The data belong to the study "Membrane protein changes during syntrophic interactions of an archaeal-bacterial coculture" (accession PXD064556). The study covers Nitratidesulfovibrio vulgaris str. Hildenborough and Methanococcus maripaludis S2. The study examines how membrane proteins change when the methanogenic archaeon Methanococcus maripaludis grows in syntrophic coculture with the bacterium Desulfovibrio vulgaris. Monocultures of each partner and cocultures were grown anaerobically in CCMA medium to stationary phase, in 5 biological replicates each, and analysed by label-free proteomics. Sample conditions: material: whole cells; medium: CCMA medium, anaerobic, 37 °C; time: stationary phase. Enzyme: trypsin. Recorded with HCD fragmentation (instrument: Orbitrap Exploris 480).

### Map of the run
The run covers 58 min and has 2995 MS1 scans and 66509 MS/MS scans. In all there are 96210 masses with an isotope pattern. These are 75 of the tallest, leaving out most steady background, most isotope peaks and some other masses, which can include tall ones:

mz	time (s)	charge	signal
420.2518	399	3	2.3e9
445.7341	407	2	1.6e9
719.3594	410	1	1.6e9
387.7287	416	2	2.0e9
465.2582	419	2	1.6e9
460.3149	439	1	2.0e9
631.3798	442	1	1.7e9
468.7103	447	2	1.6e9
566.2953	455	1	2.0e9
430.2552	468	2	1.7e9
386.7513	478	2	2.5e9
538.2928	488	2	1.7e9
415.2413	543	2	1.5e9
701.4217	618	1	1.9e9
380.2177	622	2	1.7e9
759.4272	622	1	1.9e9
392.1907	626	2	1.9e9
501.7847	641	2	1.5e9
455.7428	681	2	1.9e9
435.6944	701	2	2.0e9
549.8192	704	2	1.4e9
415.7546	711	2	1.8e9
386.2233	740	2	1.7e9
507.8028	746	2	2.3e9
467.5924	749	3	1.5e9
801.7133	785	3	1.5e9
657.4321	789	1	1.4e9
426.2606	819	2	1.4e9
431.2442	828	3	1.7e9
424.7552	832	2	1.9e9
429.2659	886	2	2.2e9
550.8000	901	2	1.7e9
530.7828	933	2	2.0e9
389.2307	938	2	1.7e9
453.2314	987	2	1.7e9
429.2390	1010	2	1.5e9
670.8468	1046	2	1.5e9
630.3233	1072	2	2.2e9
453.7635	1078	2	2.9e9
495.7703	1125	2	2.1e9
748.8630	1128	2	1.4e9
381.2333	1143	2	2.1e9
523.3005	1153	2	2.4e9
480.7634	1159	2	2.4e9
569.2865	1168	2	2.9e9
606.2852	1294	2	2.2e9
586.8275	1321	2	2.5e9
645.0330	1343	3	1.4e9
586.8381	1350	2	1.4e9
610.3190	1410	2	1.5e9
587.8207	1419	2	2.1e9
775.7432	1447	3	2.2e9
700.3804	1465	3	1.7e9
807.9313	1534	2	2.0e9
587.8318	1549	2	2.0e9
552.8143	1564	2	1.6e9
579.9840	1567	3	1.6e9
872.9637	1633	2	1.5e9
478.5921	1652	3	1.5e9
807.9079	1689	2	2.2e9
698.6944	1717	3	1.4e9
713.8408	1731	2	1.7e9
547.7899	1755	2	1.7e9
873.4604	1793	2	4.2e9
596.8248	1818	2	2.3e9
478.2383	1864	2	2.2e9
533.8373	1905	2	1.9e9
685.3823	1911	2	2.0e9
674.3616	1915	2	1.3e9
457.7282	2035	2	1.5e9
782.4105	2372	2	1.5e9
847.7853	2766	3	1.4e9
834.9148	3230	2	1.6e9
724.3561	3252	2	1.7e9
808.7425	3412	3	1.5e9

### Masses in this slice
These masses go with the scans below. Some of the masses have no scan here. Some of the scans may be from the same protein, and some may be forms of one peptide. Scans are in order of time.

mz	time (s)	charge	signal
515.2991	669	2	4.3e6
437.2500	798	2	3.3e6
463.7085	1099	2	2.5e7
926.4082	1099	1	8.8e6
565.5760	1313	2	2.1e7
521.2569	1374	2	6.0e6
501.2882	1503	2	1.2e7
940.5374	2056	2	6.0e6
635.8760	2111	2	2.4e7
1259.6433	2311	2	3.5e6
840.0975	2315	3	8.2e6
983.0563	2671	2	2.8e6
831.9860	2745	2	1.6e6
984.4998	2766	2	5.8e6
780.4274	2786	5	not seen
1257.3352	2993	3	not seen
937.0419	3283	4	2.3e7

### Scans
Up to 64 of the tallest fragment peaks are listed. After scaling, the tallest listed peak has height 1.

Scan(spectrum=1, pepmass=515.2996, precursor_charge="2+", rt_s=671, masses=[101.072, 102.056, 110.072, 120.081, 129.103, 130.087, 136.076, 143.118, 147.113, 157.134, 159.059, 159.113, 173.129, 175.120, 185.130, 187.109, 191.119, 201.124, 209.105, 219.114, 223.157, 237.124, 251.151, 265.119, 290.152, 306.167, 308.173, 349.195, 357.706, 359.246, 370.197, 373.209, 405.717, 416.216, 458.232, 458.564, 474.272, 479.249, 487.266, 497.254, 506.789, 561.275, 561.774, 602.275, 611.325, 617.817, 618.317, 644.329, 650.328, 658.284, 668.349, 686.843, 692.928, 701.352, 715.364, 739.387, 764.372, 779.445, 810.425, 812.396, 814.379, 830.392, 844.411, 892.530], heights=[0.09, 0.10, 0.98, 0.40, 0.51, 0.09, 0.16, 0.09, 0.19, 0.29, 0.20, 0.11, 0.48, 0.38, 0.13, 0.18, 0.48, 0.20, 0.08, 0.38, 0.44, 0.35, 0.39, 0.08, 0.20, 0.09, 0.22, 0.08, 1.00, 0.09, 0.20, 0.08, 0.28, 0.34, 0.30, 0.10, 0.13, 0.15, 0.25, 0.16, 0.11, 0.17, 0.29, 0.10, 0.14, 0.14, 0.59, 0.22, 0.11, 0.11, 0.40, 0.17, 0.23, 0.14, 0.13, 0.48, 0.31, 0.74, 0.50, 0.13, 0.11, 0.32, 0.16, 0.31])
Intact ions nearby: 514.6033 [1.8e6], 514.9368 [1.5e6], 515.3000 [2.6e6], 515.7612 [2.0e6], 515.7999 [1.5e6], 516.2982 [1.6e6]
Labelled peaks: 102.056 (Imm-E); 110.072 (Imm-H); 136.076 (Imm-Y); 175.120 (y1); 223.157 (a2); 251.151 (b2); 506.789 (precursor-NH3²⁺); 779.445 (y6); 892.530 (y7)
Top hit: HLAEYLKR
How sure: good, 90%
Other possibilities: none

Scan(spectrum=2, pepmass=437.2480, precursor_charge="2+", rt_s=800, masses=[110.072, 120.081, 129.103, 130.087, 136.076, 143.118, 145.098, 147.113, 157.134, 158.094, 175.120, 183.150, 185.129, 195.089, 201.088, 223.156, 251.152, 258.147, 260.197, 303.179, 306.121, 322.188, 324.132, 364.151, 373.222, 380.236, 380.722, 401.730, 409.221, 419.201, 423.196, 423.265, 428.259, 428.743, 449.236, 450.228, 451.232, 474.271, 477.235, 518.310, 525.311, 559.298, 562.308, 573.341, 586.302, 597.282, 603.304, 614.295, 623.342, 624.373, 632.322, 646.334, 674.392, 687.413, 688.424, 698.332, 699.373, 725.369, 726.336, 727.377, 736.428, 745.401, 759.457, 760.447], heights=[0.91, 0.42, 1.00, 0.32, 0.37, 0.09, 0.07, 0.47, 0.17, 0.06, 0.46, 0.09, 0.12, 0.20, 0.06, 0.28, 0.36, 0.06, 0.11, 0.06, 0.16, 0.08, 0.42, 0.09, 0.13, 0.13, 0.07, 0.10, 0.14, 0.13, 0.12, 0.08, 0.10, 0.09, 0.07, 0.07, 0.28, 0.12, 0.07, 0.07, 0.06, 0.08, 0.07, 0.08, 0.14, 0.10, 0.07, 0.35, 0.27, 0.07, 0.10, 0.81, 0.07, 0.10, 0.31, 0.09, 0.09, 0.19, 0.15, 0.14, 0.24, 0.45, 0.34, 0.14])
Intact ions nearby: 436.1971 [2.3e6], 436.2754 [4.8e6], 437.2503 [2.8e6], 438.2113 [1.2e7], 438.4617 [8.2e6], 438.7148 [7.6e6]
Compared with scan 1, the neutral mass is about 156.10 Da lighter. Recurring here: that scan's b2. Shifted by that mass: scan 1's y6 to 623.342 (y5 here), y7 to 736.428 (y6 here).
Labelled peaks: 110.072 (Imm-H); 129.103 (y1-H2O); 130.087 (y1-NH3); 136.076 (Imm-Y); 147.113 (y1); 223.156 (a2); 251.152 (b2); 260.197 (y2); 322.188 (b3); 364.151 (internal AEY); 423.265 (y3); 451.232 (b4); 477.235 (internal LAEY); 586.302 (a5); 614.295 (b5); 623.342 (y5); 727.377 (b6); 736.428 (y6)
Top hit: HLAEYLK
How sure: firm, 99%
Other possibilities: none

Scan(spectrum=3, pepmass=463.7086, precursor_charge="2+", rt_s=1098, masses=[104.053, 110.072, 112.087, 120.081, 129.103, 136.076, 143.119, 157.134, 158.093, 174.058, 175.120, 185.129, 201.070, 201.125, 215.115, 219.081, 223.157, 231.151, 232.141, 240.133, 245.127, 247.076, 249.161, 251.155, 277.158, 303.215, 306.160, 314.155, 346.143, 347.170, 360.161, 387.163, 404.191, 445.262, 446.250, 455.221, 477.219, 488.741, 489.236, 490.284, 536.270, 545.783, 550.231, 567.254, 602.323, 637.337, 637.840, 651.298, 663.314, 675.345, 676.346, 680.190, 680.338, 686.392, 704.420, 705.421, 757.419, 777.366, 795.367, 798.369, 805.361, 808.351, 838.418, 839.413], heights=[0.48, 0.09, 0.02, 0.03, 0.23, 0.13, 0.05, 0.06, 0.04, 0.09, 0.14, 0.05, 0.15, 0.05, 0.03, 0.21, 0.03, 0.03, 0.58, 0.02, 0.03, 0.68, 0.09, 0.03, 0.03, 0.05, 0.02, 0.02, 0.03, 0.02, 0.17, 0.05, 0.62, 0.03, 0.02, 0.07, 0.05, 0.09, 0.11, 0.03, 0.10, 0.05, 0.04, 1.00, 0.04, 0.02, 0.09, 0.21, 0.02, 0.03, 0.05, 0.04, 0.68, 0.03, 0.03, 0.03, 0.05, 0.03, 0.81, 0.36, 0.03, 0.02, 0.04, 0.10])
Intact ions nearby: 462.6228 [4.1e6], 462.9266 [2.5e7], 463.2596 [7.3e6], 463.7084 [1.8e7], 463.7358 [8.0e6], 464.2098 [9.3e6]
Labelled peaks: 104.053 (Imm-M); 112.087 (Imm-R-NH3); 136.076 (Imm-Y); 158.093 (y1-NH3); 175.120 (y1); 215.115 (y2-NH3); 219.081 (a2); 232.141 (y2); 247.076 (b2); 249.161 (internal LY-CO); 277.158 (internal LY); 347.170 (y3); 360.161 (b3); 387.163 (y4-NH3); 404.191 (y4); 550.231 (y5-NH3); 567.254 (y5); 663.314 (y6-NH3); 680.338 (y6); 795.367 (y7)
Top hit: MDLYGDGR
How sure: firm, 99%
Other possibilities: none

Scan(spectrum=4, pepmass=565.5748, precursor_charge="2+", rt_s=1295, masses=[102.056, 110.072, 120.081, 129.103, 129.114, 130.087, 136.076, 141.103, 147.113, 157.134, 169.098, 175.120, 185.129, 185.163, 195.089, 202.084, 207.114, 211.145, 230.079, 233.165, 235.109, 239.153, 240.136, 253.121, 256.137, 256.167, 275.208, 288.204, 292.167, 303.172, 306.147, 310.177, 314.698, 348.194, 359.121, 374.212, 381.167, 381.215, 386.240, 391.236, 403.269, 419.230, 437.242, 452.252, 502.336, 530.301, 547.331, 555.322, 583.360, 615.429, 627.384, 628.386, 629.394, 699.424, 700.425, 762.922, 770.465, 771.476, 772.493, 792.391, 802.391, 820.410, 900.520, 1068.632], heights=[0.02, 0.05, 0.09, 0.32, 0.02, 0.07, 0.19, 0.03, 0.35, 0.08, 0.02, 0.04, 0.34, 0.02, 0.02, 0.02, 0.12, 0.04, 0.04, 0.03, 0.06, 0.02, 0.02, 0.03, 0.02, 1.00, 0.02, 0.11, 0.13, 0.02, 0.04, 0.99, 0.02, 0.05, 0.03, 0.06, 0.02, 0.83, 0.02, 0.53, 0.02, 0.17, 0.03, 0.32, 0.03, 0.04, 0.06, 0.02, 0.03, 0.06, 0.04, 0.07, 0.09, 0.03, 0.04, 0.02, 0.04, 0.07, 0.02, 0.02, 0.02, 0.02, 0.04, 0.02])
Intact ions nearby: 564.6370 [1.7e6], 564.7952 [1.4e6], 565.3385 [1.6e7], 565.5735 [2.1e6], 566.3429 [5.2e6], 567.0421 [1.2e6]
Labelled peaks: -
Top hit: none found

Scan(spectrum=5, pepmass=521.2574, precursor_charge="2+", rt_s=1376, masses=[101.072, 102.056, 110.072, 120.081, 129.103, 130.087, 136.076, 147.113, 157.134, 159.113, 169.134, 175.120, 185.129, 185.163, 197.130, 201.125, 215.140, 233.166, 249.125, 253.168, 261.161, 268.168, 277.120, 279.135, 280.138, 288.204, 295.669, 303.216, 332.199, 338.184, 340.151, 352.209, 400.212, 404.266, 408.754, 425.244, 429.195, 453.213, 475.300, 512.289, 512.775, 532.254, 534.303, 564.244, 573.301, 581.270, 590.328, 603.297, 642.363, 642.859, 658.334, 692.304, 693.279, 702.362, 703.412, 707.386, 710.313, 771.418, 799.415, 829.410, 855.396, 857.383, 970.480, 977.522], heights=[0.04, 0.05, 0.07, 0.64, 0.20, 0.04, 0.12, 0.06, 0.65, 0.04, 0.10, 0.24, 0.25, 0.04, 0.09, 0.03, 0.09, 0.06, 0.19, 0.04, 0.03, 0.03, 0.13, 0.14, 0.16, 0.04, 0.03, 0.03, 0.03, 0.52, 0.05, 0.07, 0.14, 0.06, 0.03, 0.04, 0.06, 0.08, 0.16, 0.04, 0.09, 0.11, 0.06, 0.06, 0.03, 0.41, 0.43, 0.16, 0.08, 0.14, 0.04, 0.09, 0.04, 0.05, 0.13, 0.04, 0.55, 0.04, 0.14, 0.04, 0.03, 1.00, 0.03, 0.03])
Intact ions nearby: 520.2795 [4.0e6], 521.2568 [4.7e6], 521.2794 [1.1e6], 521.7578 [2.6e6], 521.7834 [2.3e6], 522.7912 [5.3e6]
Labelled peaks: 101.072 (Imm-Q); 102.056 (Imm-E); 120.081 (Imm-F); 136.076 (Imm-Y); 157.134 (a2); 175.120 (y1); 185.129 (b2); 233.166 (internal LF-CO); 249.125 (internal FE-CO); 261.161 (internal LF); 277.120 (internal FE); 332.199 (b3); 338.184 (y2); 429.195 (y6²⁺); 453.213 (y3); 564.244 (y4-NH3); 581.270 (y4); 692.304 (y5-H2O); 710.313 (y5); 857.383 (y6)
Top hit: ALFEQDYR
How sure: firm, 99%
Other possibilities: none

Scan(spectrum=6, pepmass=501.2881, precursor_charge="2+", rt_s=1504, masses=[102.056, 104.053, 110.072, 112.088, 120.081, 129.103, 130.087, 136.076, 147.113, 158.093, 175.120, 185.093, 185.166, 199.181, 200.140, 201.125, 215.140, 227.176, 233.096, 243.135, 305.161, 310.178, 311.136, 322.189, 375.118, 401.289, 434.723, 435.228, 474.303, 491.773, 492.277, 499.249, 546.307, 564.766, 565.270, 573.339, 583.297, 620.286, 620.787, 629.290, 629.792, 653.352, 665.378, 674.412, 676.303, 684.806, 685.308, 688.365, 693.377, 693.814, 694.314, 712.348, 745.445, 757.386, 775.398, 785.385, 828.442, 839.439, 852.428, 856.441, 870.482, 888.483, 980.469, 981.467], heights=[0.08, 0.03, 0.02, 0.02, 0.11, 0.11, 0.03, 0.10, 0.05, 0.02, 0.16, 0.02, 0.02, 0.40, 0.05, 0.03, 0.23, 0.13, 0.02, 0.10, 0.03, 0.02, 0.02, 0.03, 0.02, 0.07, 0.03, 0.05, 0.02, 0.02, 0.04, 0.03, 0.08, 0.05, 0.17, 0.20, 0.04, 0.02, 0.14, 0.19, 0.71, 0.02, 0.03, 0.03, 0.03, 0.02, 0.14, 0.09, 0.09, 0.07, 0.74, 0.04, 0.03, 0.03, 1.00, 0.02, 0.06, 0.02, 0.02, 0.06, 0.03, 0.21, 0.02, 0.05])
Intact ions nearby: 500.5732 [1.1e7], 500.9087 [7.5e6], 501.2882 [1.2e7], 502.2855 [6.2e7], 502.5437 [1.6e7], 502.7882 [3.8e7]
Labelled peaks: 112.088 (Imm-R-NH3); 158.093 (y1-NH3); 175.120 (y1); 199.181 (a2); 227.176 (b2); 375.118 (internal SDGD); 401.289 (y3); 492.277 (precursor-H2O²⁺); 573.339 (y5); 688.365 (y6); 757.386 (y7-H2O); 775.398 (y7); 888.483 (y8)
Top hit: ILSDGDILR
How sure: firm, 99%
Other possibilities: none

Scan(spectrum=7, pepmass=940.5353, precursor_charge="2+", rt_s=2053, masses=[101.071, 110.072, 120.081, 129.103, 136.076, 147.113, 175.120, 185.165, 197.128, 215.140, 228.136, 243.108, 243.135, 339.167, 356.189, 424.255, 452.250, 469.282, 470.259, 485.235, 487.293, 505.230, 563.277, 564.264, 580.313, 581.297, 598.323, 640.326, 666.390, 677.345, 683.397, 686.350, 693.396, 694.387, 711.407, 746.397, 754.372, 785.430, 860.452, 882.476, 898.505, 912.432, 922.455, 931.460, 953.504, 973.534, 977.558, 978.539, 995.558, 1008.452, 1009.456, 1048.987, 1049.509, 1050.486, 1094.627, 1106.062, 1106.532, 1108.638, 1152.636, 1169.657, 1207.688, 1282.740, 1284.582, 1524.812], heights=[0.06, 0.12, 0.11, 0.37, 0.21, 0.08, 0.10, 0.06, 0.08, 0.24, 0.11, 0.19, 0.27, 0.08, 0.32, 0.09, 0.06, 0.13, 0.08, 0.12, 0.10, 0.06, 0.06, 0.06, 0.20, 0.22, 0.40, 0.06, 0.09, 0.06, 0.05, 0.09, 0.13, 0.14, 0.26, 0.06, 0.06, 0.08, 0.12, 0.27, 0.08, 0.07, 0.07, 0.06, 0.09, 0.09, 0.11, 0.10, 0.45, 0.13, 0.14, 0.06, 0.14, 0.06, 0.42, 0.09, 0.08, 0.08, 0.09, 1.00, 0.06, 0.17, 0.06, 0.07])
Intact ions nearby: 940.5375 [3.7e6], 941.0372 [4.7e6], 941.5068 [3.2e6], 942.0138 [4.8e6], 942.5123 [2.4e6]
Labelled peaks: 101.071 (Imm-Q); 215.140 (a2); 243.135 (b2); 424.255 (internal PVIN); 452.250 (b4-H2O); 469.282 (internal IINQ); 470.259 (b4); 580.313 (b5-H2O); 581.297 (b5-NH3); 598.323 (b5); 693.396 (b6-H2O); 694.387 (b6-NH3); 711.407 (b6); 860.452 (y8); 973.534 (y9); 1152.636 (y11-NH3); 1169.657 (y11); 1282.740 (y12)
Top hit: EIINQLPVINSENKLVG
How sure: firm, 99%
Other possibilities: none

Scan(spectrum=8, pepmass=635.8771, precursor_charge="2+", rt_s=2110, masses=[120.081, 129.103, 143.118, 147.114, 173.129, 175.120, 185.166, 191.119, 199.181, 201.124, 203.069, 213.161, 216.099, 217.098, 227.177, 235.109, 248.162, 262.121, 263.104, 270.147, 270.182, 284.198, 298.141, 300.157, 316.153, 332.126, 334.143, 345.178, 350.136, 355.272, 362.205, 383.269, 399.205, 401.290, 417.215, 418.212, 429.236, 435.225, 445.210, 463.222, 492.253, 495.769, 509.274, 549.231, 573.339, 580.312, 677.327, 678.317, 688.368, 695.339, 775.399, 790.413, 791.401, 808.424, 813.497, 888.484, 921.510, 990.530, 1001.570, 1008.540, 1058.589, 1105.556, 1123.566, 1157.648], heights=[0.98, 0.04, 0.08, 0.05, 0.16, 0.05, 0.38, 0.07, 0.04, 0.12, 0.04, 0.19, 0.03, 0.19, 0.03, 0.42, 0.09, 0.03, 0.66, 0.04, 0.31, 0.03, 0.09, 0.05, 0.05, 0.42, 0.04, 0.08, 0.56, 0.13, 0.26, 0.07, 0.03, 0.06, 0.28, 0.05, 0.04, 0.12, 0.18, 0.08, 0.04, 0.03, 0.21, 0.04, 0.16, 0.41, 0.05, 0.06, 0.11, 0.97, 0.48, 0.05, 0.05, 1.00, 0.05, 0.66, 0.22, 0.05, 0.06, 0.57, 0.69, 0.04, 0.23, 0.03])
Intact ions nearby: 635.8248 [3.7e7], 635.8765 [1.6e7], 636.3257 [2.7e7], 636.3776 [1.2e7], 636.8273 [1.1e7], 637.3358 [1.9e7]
Compared with scan 6, this peptide measures about 269.18 Da heavier. The peaks in common include that scan's y1, y3, y5, y6, y7 and y8.
Labelled peaks: 175.120 (y1); 185.166 (a2); 213.161 (b2); 270.182 (b3); 284.198 (internal GIL); 298.141 (internal LSD-H2O); 316.153 (internal LSD); 355.272 (a4); 383.269 (b4); 401.290 (y3); 429.236 (internal ILSD); 573.339 (y5); 688.368 (y6); 775.399 (y7); 888.484 (y8); 1001.570 (y9); 1058.589 (y10); 1157.648 (y11)
Top hit: LVGILSDGDILR
How sure: firm, 99%
Other possibilities: none
Apparently also in the isolation window: FDSLIDAFNTK (2+, m/z 635.82): 147.114 (y1); 248.162 (y2); 263.104 (b2); 350.136 (b3); 362.205 (y3); 463.222 (b4); 509.274 (y4); 580.312 (y5); 695.339 (y6); 808.424 (y7); 921.510 (y8); 1008.540 (y9); 1123.566 (y10)

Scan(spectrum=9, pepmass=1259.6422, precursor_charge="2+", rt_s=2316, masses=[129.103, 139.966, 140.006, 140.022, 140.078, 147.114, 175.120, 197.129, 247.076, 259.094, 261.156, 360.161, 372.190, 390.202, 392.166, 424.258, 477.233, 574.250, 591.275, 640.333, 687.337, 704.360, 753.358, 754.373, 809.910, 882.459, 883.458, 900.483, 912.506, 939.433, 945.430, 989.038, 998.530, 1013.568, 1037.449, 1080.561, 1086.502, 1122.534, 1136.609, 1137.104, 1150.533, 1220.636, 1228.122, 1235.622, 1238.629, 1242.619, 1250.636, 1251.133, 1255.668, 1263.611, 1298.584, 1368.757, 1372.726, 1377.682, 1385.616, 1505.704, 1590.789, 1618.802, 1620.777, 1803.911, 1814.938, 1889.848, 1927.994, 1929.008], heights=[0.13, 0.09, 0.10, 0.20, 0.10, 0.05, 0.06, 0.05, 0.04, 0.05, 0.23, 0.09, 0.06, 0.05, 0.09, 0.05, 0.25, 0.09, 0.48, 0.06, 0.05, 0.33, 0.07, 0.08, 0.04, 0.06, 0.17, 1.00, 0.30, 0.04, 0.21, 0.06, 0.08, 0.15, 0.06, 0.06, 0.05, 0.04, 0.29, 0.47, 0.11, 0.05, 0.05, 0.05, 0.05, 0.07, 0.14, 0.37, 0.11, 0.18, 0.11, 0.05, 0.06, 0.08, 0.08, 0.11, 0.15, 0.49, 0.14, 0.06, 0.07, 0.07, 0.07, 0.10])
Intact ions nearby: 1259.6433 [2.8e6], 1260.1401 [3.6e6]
Labelled peaks: 129.103 (y1-H2O); 147.114 (y1); 197.129 (internal PV); 247.076 (b2); 261.156 (y2); 360.161 (b3); 372.190 (y3-H2O); 390.202 (y3); 424.258 (internal PVIN); 477.233 (y4); 574.250 (y5-NH3); 591.275 (y5); 640.333 (internal PVINSE); 687.337 (y6-NH3); 704.360 (y6); 753.358 (b13²⁺); 809.910 (b14²⁺); 883.458 (y8-NH3); 900.483 (y8); 912.506 (y16²⁺); 998.530 (y18²⁺); 1013.568 (y9); 1037.449 (b9); 1122.534 (a10); 1136.609 (y20²⁺); 1137.104 (y20²⁺ iso1); 1150.533 (b10); 1235.622 (a11); 1238.629 (y11-NH3); 1250.636 (precursor-H2O²⁺); 1251.133 (precursor-NH3²⁺); 1255.668 (y11); 1263.611 (b11); 1368.757 (y12); 1505.704 (b13); 1618.802 (b14); 1814.938 (b16); 1927.994 (b17); 1929.008 (b17 iso1)
Top hit: MDLYGDGREIINQLPVINSENK
How sure: firm, 99%
Other possibilities: none

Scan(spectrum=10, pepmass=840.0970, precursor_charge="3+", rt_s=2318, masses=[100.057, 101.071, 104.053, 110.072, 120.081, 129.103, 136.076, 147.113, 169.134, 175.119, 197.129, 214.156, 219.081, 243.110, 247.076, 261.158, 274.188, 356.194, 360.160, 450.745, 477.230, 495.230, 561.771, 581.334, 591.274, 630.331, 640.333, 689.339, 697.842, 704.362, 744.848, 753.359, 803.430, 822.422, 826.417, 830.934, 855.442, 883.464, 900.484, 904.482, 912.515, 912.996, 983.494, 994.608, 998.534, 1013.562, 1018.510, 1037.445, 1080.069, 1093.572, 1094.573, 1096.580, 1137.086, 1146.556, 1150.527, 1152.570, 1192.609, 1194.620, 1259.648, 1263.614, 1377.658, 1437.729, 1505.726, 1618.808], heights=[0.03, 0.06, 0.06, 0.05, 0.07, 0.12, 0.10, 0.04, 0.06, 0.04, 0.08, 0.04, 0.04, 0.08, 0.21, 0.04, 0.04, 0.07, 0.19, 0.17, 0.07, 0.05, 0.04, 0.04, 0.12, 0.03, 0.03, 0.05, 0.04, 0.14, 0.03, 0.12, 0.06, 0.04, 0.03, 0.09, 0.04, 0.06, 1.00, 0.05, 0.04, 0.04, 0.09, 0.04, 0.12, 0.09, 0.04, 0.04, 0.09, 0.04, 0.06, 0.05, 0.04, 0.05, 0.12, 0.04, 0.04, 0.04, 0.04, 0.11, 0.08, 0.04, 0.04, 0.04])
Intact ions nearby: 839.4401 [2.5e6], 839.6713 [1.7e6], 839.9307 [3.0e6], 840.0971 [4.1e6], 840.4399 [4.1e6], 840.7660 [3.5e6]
The same neutral mass as scan 9, at another charge and at about the same time. The peaks in common include that scan's y2, y4, y5, y6, y8, y9, y16²⁺ and y18²⁺.
Labelled peaks: 101.071 (Imm-Q); 104.053 (Imm-M); 129.103 (y1-H2O); 136.076 (Imm-Y); 147.113 (y1); 169.134 (internal PV-CO); 197.129 (internal PV); 219.081 (a2); 243.110 (internal NQ); 247.076 (b2); 261.158 (y2); 356.194 (internal INQ); 360.160 (b3); 450.745 (y8²⁺); 477.230 (y4); 591.274 (y5); 640.333 (internal PVINSE); 689.339 (b12²⁺); 704.362 (y6); 744.848 (b13-NH3²⁺); 753.359 (b13²⁺); 803.430 (y7); 883.464 (y8-NH3); 900.484 (y8); 912.515 (y16²⁺); 998.534 (y18²⁺); 1013.562 (y9); 1037.445 (b9); 1080.069 (y19²⁺); 1150.527 (b10); 1259.648 (precursor²⁺); 1263.614 (b11); 1377.658 (b12); 1505.726 (b13); 1618.808 (b14)
Top hit: MDLYGDGREIINQLPVINSENK
How sure: firm, 99%
Other possibilities: none

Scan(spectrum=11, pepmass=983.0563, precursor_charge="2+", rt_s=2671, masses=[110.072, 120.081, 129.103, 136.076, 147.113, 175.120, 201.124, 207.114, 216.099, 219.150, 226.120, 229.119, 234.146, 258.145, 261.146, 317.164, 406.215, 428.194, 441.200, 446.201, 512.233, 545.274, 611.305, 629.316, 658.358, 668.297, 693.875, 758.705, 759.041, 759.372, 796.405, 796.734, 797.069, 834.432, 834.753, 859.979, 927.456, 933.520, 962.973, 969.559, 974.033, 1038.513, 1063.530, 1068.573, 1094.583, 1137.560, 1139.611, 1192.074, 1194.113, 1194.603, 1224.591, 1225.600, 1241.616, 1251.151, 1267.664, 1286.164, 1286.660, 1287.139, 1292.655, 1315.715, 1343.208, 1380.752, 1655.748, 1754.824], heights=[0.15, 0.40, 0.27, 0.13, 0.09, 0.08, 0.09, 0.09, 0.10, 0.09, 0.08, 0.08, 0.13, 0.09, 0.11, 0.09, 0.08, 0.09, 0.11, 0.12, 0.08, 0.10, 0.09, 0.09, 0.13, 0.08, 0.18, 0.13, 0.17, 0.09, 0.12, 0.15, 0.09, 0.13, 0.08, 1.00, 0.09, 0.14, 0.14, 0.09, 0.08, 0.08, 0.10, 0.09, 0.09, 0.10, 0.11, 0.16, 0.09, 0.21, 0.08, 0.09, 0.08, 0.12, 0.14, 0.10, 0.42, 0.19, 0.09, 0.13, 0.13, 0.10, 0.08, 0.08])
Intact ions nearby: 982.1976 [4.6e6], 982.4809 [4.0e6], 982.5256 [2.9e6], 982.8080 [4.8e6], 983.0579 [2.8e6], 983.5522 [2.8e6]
Labelled peaks: -
Top hit: no peptide assigned

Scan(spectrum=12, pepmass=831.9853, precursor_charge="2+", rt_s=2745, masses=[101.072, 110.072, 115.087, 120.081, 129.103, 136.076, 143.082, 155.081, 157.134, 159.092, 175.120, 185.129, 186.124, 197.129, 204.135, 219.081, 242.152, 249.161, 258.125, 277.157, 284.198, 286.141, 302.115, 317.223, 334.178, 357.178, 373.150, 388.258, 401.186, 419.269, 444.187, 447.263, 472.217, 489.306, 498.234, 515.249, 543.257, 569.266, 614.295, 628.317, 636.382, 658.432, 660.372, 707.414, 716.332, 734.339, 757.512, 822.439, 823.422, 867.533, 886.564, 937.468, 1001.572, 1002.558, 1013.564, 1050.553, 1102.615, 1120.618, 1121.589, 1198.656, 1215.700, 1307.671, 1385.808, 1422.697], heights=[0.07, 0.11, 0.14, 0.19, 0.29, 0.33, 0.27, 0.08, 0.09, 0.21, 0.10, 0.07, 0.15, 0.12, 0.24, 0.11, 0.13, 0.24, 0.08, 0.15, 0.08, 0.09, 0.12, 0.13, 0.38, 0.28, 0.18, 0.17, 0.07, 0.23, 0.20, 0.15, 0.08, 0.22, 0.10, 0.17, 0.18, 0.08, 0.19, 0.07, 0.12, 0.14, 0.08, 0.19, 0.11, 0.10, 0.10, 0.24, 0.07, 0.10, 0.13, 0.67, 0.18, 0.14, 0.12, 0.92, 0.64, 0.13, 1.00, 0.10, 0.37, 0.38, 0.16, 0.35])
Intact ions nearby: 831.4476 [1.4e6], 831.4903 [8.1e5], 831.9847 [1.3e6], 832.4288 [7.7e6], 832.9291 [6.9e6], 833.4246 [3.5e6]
Labelled peaks: 136.076 (Imm-Y); 175.120 (y1); 249.161 (a2); 277.157 (b2); 284.198 (internal LGL); 334.178 (b3); 419.269 (a4); 447.263 (b4); 658.432 (y6); 1001.572 (y9); 1102.615 (y10); 1215.700 (y11); 1385.808 (y13)
Top hit: YLGLITDEVSLALVR via the M+1 peak
How sure: firm, 99%
Other possibilities: none

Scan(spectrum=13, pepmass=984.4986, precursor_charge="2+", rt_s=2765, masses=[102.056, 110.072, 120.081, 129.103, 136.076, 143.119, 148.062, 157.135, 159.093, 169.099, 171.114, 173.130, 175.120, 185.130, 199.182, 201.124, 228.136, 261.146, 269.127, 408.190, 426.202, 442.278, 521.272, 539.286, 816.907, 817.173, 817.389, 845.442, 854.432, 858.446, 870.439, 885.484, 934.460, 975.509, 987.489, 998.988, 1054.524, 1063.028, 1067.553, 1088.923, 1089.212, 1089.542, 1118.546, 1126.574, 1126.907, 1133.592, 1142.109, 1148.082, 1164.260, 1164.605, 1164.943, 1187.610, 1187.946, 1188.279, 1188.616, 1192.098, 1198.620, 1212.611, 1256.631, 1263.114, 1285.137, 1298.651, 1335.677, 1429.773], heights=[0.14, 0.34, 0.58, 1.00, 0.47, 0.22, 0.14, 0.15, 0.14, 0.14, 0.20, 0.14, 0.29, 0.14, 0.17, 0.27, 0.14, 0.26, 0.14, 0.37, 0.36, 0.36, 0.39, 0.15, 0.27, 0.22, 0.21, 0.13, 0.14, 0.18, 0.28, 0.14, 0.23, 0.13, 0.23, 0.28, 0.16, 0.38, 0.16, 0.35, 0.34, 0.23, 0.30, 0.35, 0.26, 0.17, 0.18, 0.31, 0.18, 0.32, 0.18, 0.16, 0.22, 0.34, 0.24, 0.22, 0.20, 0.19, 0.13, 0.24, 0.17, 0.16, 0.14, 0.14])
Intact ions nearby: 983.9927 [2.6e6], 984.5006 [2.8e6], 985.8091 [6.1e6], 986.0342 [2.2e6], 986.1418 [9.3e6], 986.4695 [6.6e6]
Labelled peaks: -
Top hit: unidentified

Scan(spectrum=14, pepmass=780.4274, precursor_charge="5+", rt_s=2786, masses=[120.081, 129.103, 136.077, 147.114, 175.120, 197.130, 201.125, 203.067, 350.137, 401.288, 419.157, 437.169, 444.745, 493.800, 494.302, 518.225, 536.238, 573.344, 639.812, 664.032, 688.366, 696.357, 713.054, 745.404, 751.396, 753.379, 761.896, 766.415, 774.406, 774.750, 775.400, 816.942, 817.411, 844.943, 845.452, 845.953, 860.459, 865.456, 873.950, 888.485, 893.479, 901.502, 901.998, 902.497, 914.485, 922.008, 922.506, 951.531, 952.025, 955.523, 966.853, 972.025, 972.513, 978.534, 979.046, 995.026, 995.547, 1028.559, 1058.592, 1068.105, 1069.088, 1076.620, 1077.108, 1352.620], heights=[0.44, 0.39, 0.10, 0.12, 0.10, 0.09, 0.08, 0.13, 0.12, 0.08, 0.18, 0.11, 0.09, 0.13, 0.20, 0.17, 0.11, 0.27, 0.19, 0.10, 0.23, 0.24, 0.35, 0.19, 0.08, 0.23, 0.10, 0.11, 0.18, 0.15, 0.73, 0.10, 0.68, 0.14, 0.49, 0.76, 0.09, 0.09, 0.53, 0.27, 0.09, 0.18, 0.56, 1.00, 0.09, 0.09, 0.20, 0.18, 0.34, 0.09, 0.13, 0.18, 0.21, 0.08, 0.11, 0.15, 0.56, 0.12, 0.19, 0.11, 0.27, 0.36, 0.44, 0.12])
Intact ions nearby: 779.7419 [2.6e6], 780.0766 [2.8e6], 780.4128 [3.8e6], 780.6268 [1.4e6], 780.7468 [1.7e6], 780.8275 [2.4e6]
Compared with scan 8, the neutral mass is about 2627.36 Da heavier. Recurring here: that scan's y1, y3, y5, y6, y7, y8 and y10.
Labelled peaks: 136.077 (Imm-Y); 175.120 (y1); 401.288 (y3); 444.745 (y8²⁺); 573.344 (y5); 639.812 (b11²⁺); 688.366 (y6); 696.357 (b12²⁺); 753.379 (b13²⁺); 775.400 (y7); 817.411 (b14²⁺); 873.950 (b15²⁺); 888.485 (y8); 914.485 (b24³⁺); 922.008 (y17²⁺); 972.025 (b17²⁺); 978.534 (y18²⁺); 1028.559 (b18²⁺); 1058.592 (y10); 1068.105 (y20-NH3²⁺); 1076.620 (y20²⁺)
Top hit: KMDLYGDGREIINQLPVINSENKLVGILSDGDILR
How sure: good, 90%
Other possibilities: none

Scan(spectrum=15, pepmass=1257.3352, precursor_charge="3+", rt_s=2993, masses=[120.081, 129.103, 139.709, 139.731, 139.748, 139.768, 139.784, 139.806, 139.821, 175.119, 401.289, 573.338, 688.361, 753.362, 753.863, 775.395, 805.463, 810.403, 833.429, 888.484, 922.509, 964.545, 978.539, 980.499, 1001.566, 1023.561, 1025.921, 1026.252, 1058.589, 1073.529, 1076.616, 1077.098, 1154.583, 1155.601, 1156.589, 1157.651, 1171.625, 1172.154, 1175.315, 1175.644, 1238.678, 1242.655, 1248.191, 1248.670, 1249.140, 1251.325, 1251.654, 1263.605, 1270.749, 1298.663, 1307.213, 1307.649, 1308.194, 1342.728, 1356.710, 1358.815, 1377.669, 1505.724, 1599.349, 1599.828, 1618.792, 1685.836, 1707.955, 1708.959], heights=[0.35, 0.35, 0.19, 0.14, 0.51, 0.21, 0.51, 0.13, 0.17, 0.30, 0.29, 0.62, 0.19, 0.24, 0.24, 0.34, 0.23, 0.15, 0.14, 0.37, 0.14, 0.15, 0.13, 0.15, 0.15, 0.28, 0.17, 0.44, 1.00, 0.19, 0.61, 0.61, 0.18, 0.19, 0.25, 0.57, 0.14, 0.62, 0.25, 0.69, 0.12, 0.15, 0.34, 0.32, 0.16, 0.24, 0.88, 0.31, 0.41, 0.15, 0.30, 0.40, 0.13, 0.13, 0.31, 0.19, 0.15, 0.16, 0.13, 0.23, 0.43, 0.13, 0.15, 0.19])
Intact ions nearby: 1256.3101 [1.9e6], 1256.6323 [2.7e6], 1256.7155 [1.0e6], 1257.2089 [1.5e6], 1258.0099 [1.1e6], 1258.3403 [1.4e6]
Against scan 14, the neutral mass is about 128.12 Da lighter. Shared peaks include that scan's y3, y5, y6, y7, y8, y10, y18²⁺ and y20²⁺. Moved by the same mass, divided by the ion's charge: scan 14's b14²⁺ to 753.362 (b13²⁺ here).
Labelled peaks: 175.119 (y1); 401.289 (y3); 573.338 (y5); 688.361 (y6); 753.362 (b13²⁺); 753.863 (b13²⁺ iso1); 775.395 (y7); 888.484 (y8); 978.539 (y18²⁺); 1001.566 (y9); 1058.589 (y10); 1076.616 (y20²⁺); 1157.651 (y11); 1175.315 (y32³⁺); 1175.644 (y32³⁺ iso1); 1251.325 (precursor-H2O³⁺); 1251.654 (precursor-NH3³⁺); 1263.605 (b11); 1270.749 (y12); 1298.663 (b23-NH3²⁺); 1356.710 (b24²⁺); 1377.669 (b12); 1505.724 (b13); 1599.349 (b29²⁺); 1618.792 (b14)
Top hit: MDLYGDGREIINQLPVINSENKLVGILSDGDILR
How sure: good, 90%
Other possibilities: none

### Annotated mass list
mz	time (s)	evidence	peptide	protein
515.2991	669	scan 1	HLAEYLKR	Transcriptional regulator, TetR family (Q727N6)
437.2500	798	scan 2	HLAEYLK	Transcriptional regulator, TetR family (Q727N6)
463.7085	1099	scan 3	MDLYGDGR	Conserved hypothetical archaeal protein with 2 CBS domains (Q6M064)
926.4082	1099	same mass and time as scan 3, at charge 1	MDLYGDGR	Conserved hypothetical archaeal protein with 2 CBS domains (Q6M064)
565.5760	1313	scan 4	not assigned	-
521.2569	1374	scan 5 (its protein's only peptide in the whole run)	ALFEQDYR	Ech hydrogenase, subunit EchD, putative (Q72EY7) (rests on one peptide)
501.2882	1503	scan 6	ILSDGDILR	Conserved hypothetical archaeal protein with 2 CBS domains (Q6M064)
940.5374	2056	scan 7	EIINQLPVINSENKLVG	Conserved hypothetical archaeal protein with 2 CBS domains (Q6M064)
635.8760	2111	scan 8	LVGILSDGDILR	Conserved hypothetical archaeal protein with 2 CBS domains (Q6M064)
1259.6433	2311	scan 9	MDLYGDGREIINQLPVINSENK	Conserved hypothetical archaeal protein with 2 CBS domains (Q6M064)
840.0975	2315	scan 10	MDLYGDGREIINQLPVINSENK	Conserved hypothetical archaeal protein with 2 CBS domains (Q6M064)
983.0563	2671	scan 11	not assigned	-
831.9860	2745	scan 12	YLGLITDEVSLALVR via the M+1 peak	Transcriptional regulator, TetR family (Q727N6)
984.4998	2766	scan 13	not assigned	-
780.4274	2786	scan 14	KMDLYGDGREIINQLPVINSENKLVGILSDGDILR	Conserved hypothetical archaeal protein with 2 CBS domains (Q6M064)
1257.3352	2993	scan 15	MDLYGDGREIINQLPVINSENKLVGILSDGDILR	Conserved hypothetical archaeal protein with 2 CBS domains (Q6M064)
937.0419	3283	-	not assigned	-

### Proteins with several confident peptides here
- Scans 1, 2 and 12: 3 peptides of Transcriptional regulator, TetR family (DVU_2819, Q727N6, Nitratidesulfovibrio vulgaris). These scans cover residues 93-107 and 134-141 of its 202 residues.
- Scans 3, 6, 7, 8, 9, 10, 14 and 15: 7 peptides of Conserved hypothetical archaeal protein with 2 CBS domains (MMP0407, Q6M064, Methanococcus maripaludis). These scans cover residues 97-131 of its 137 residues.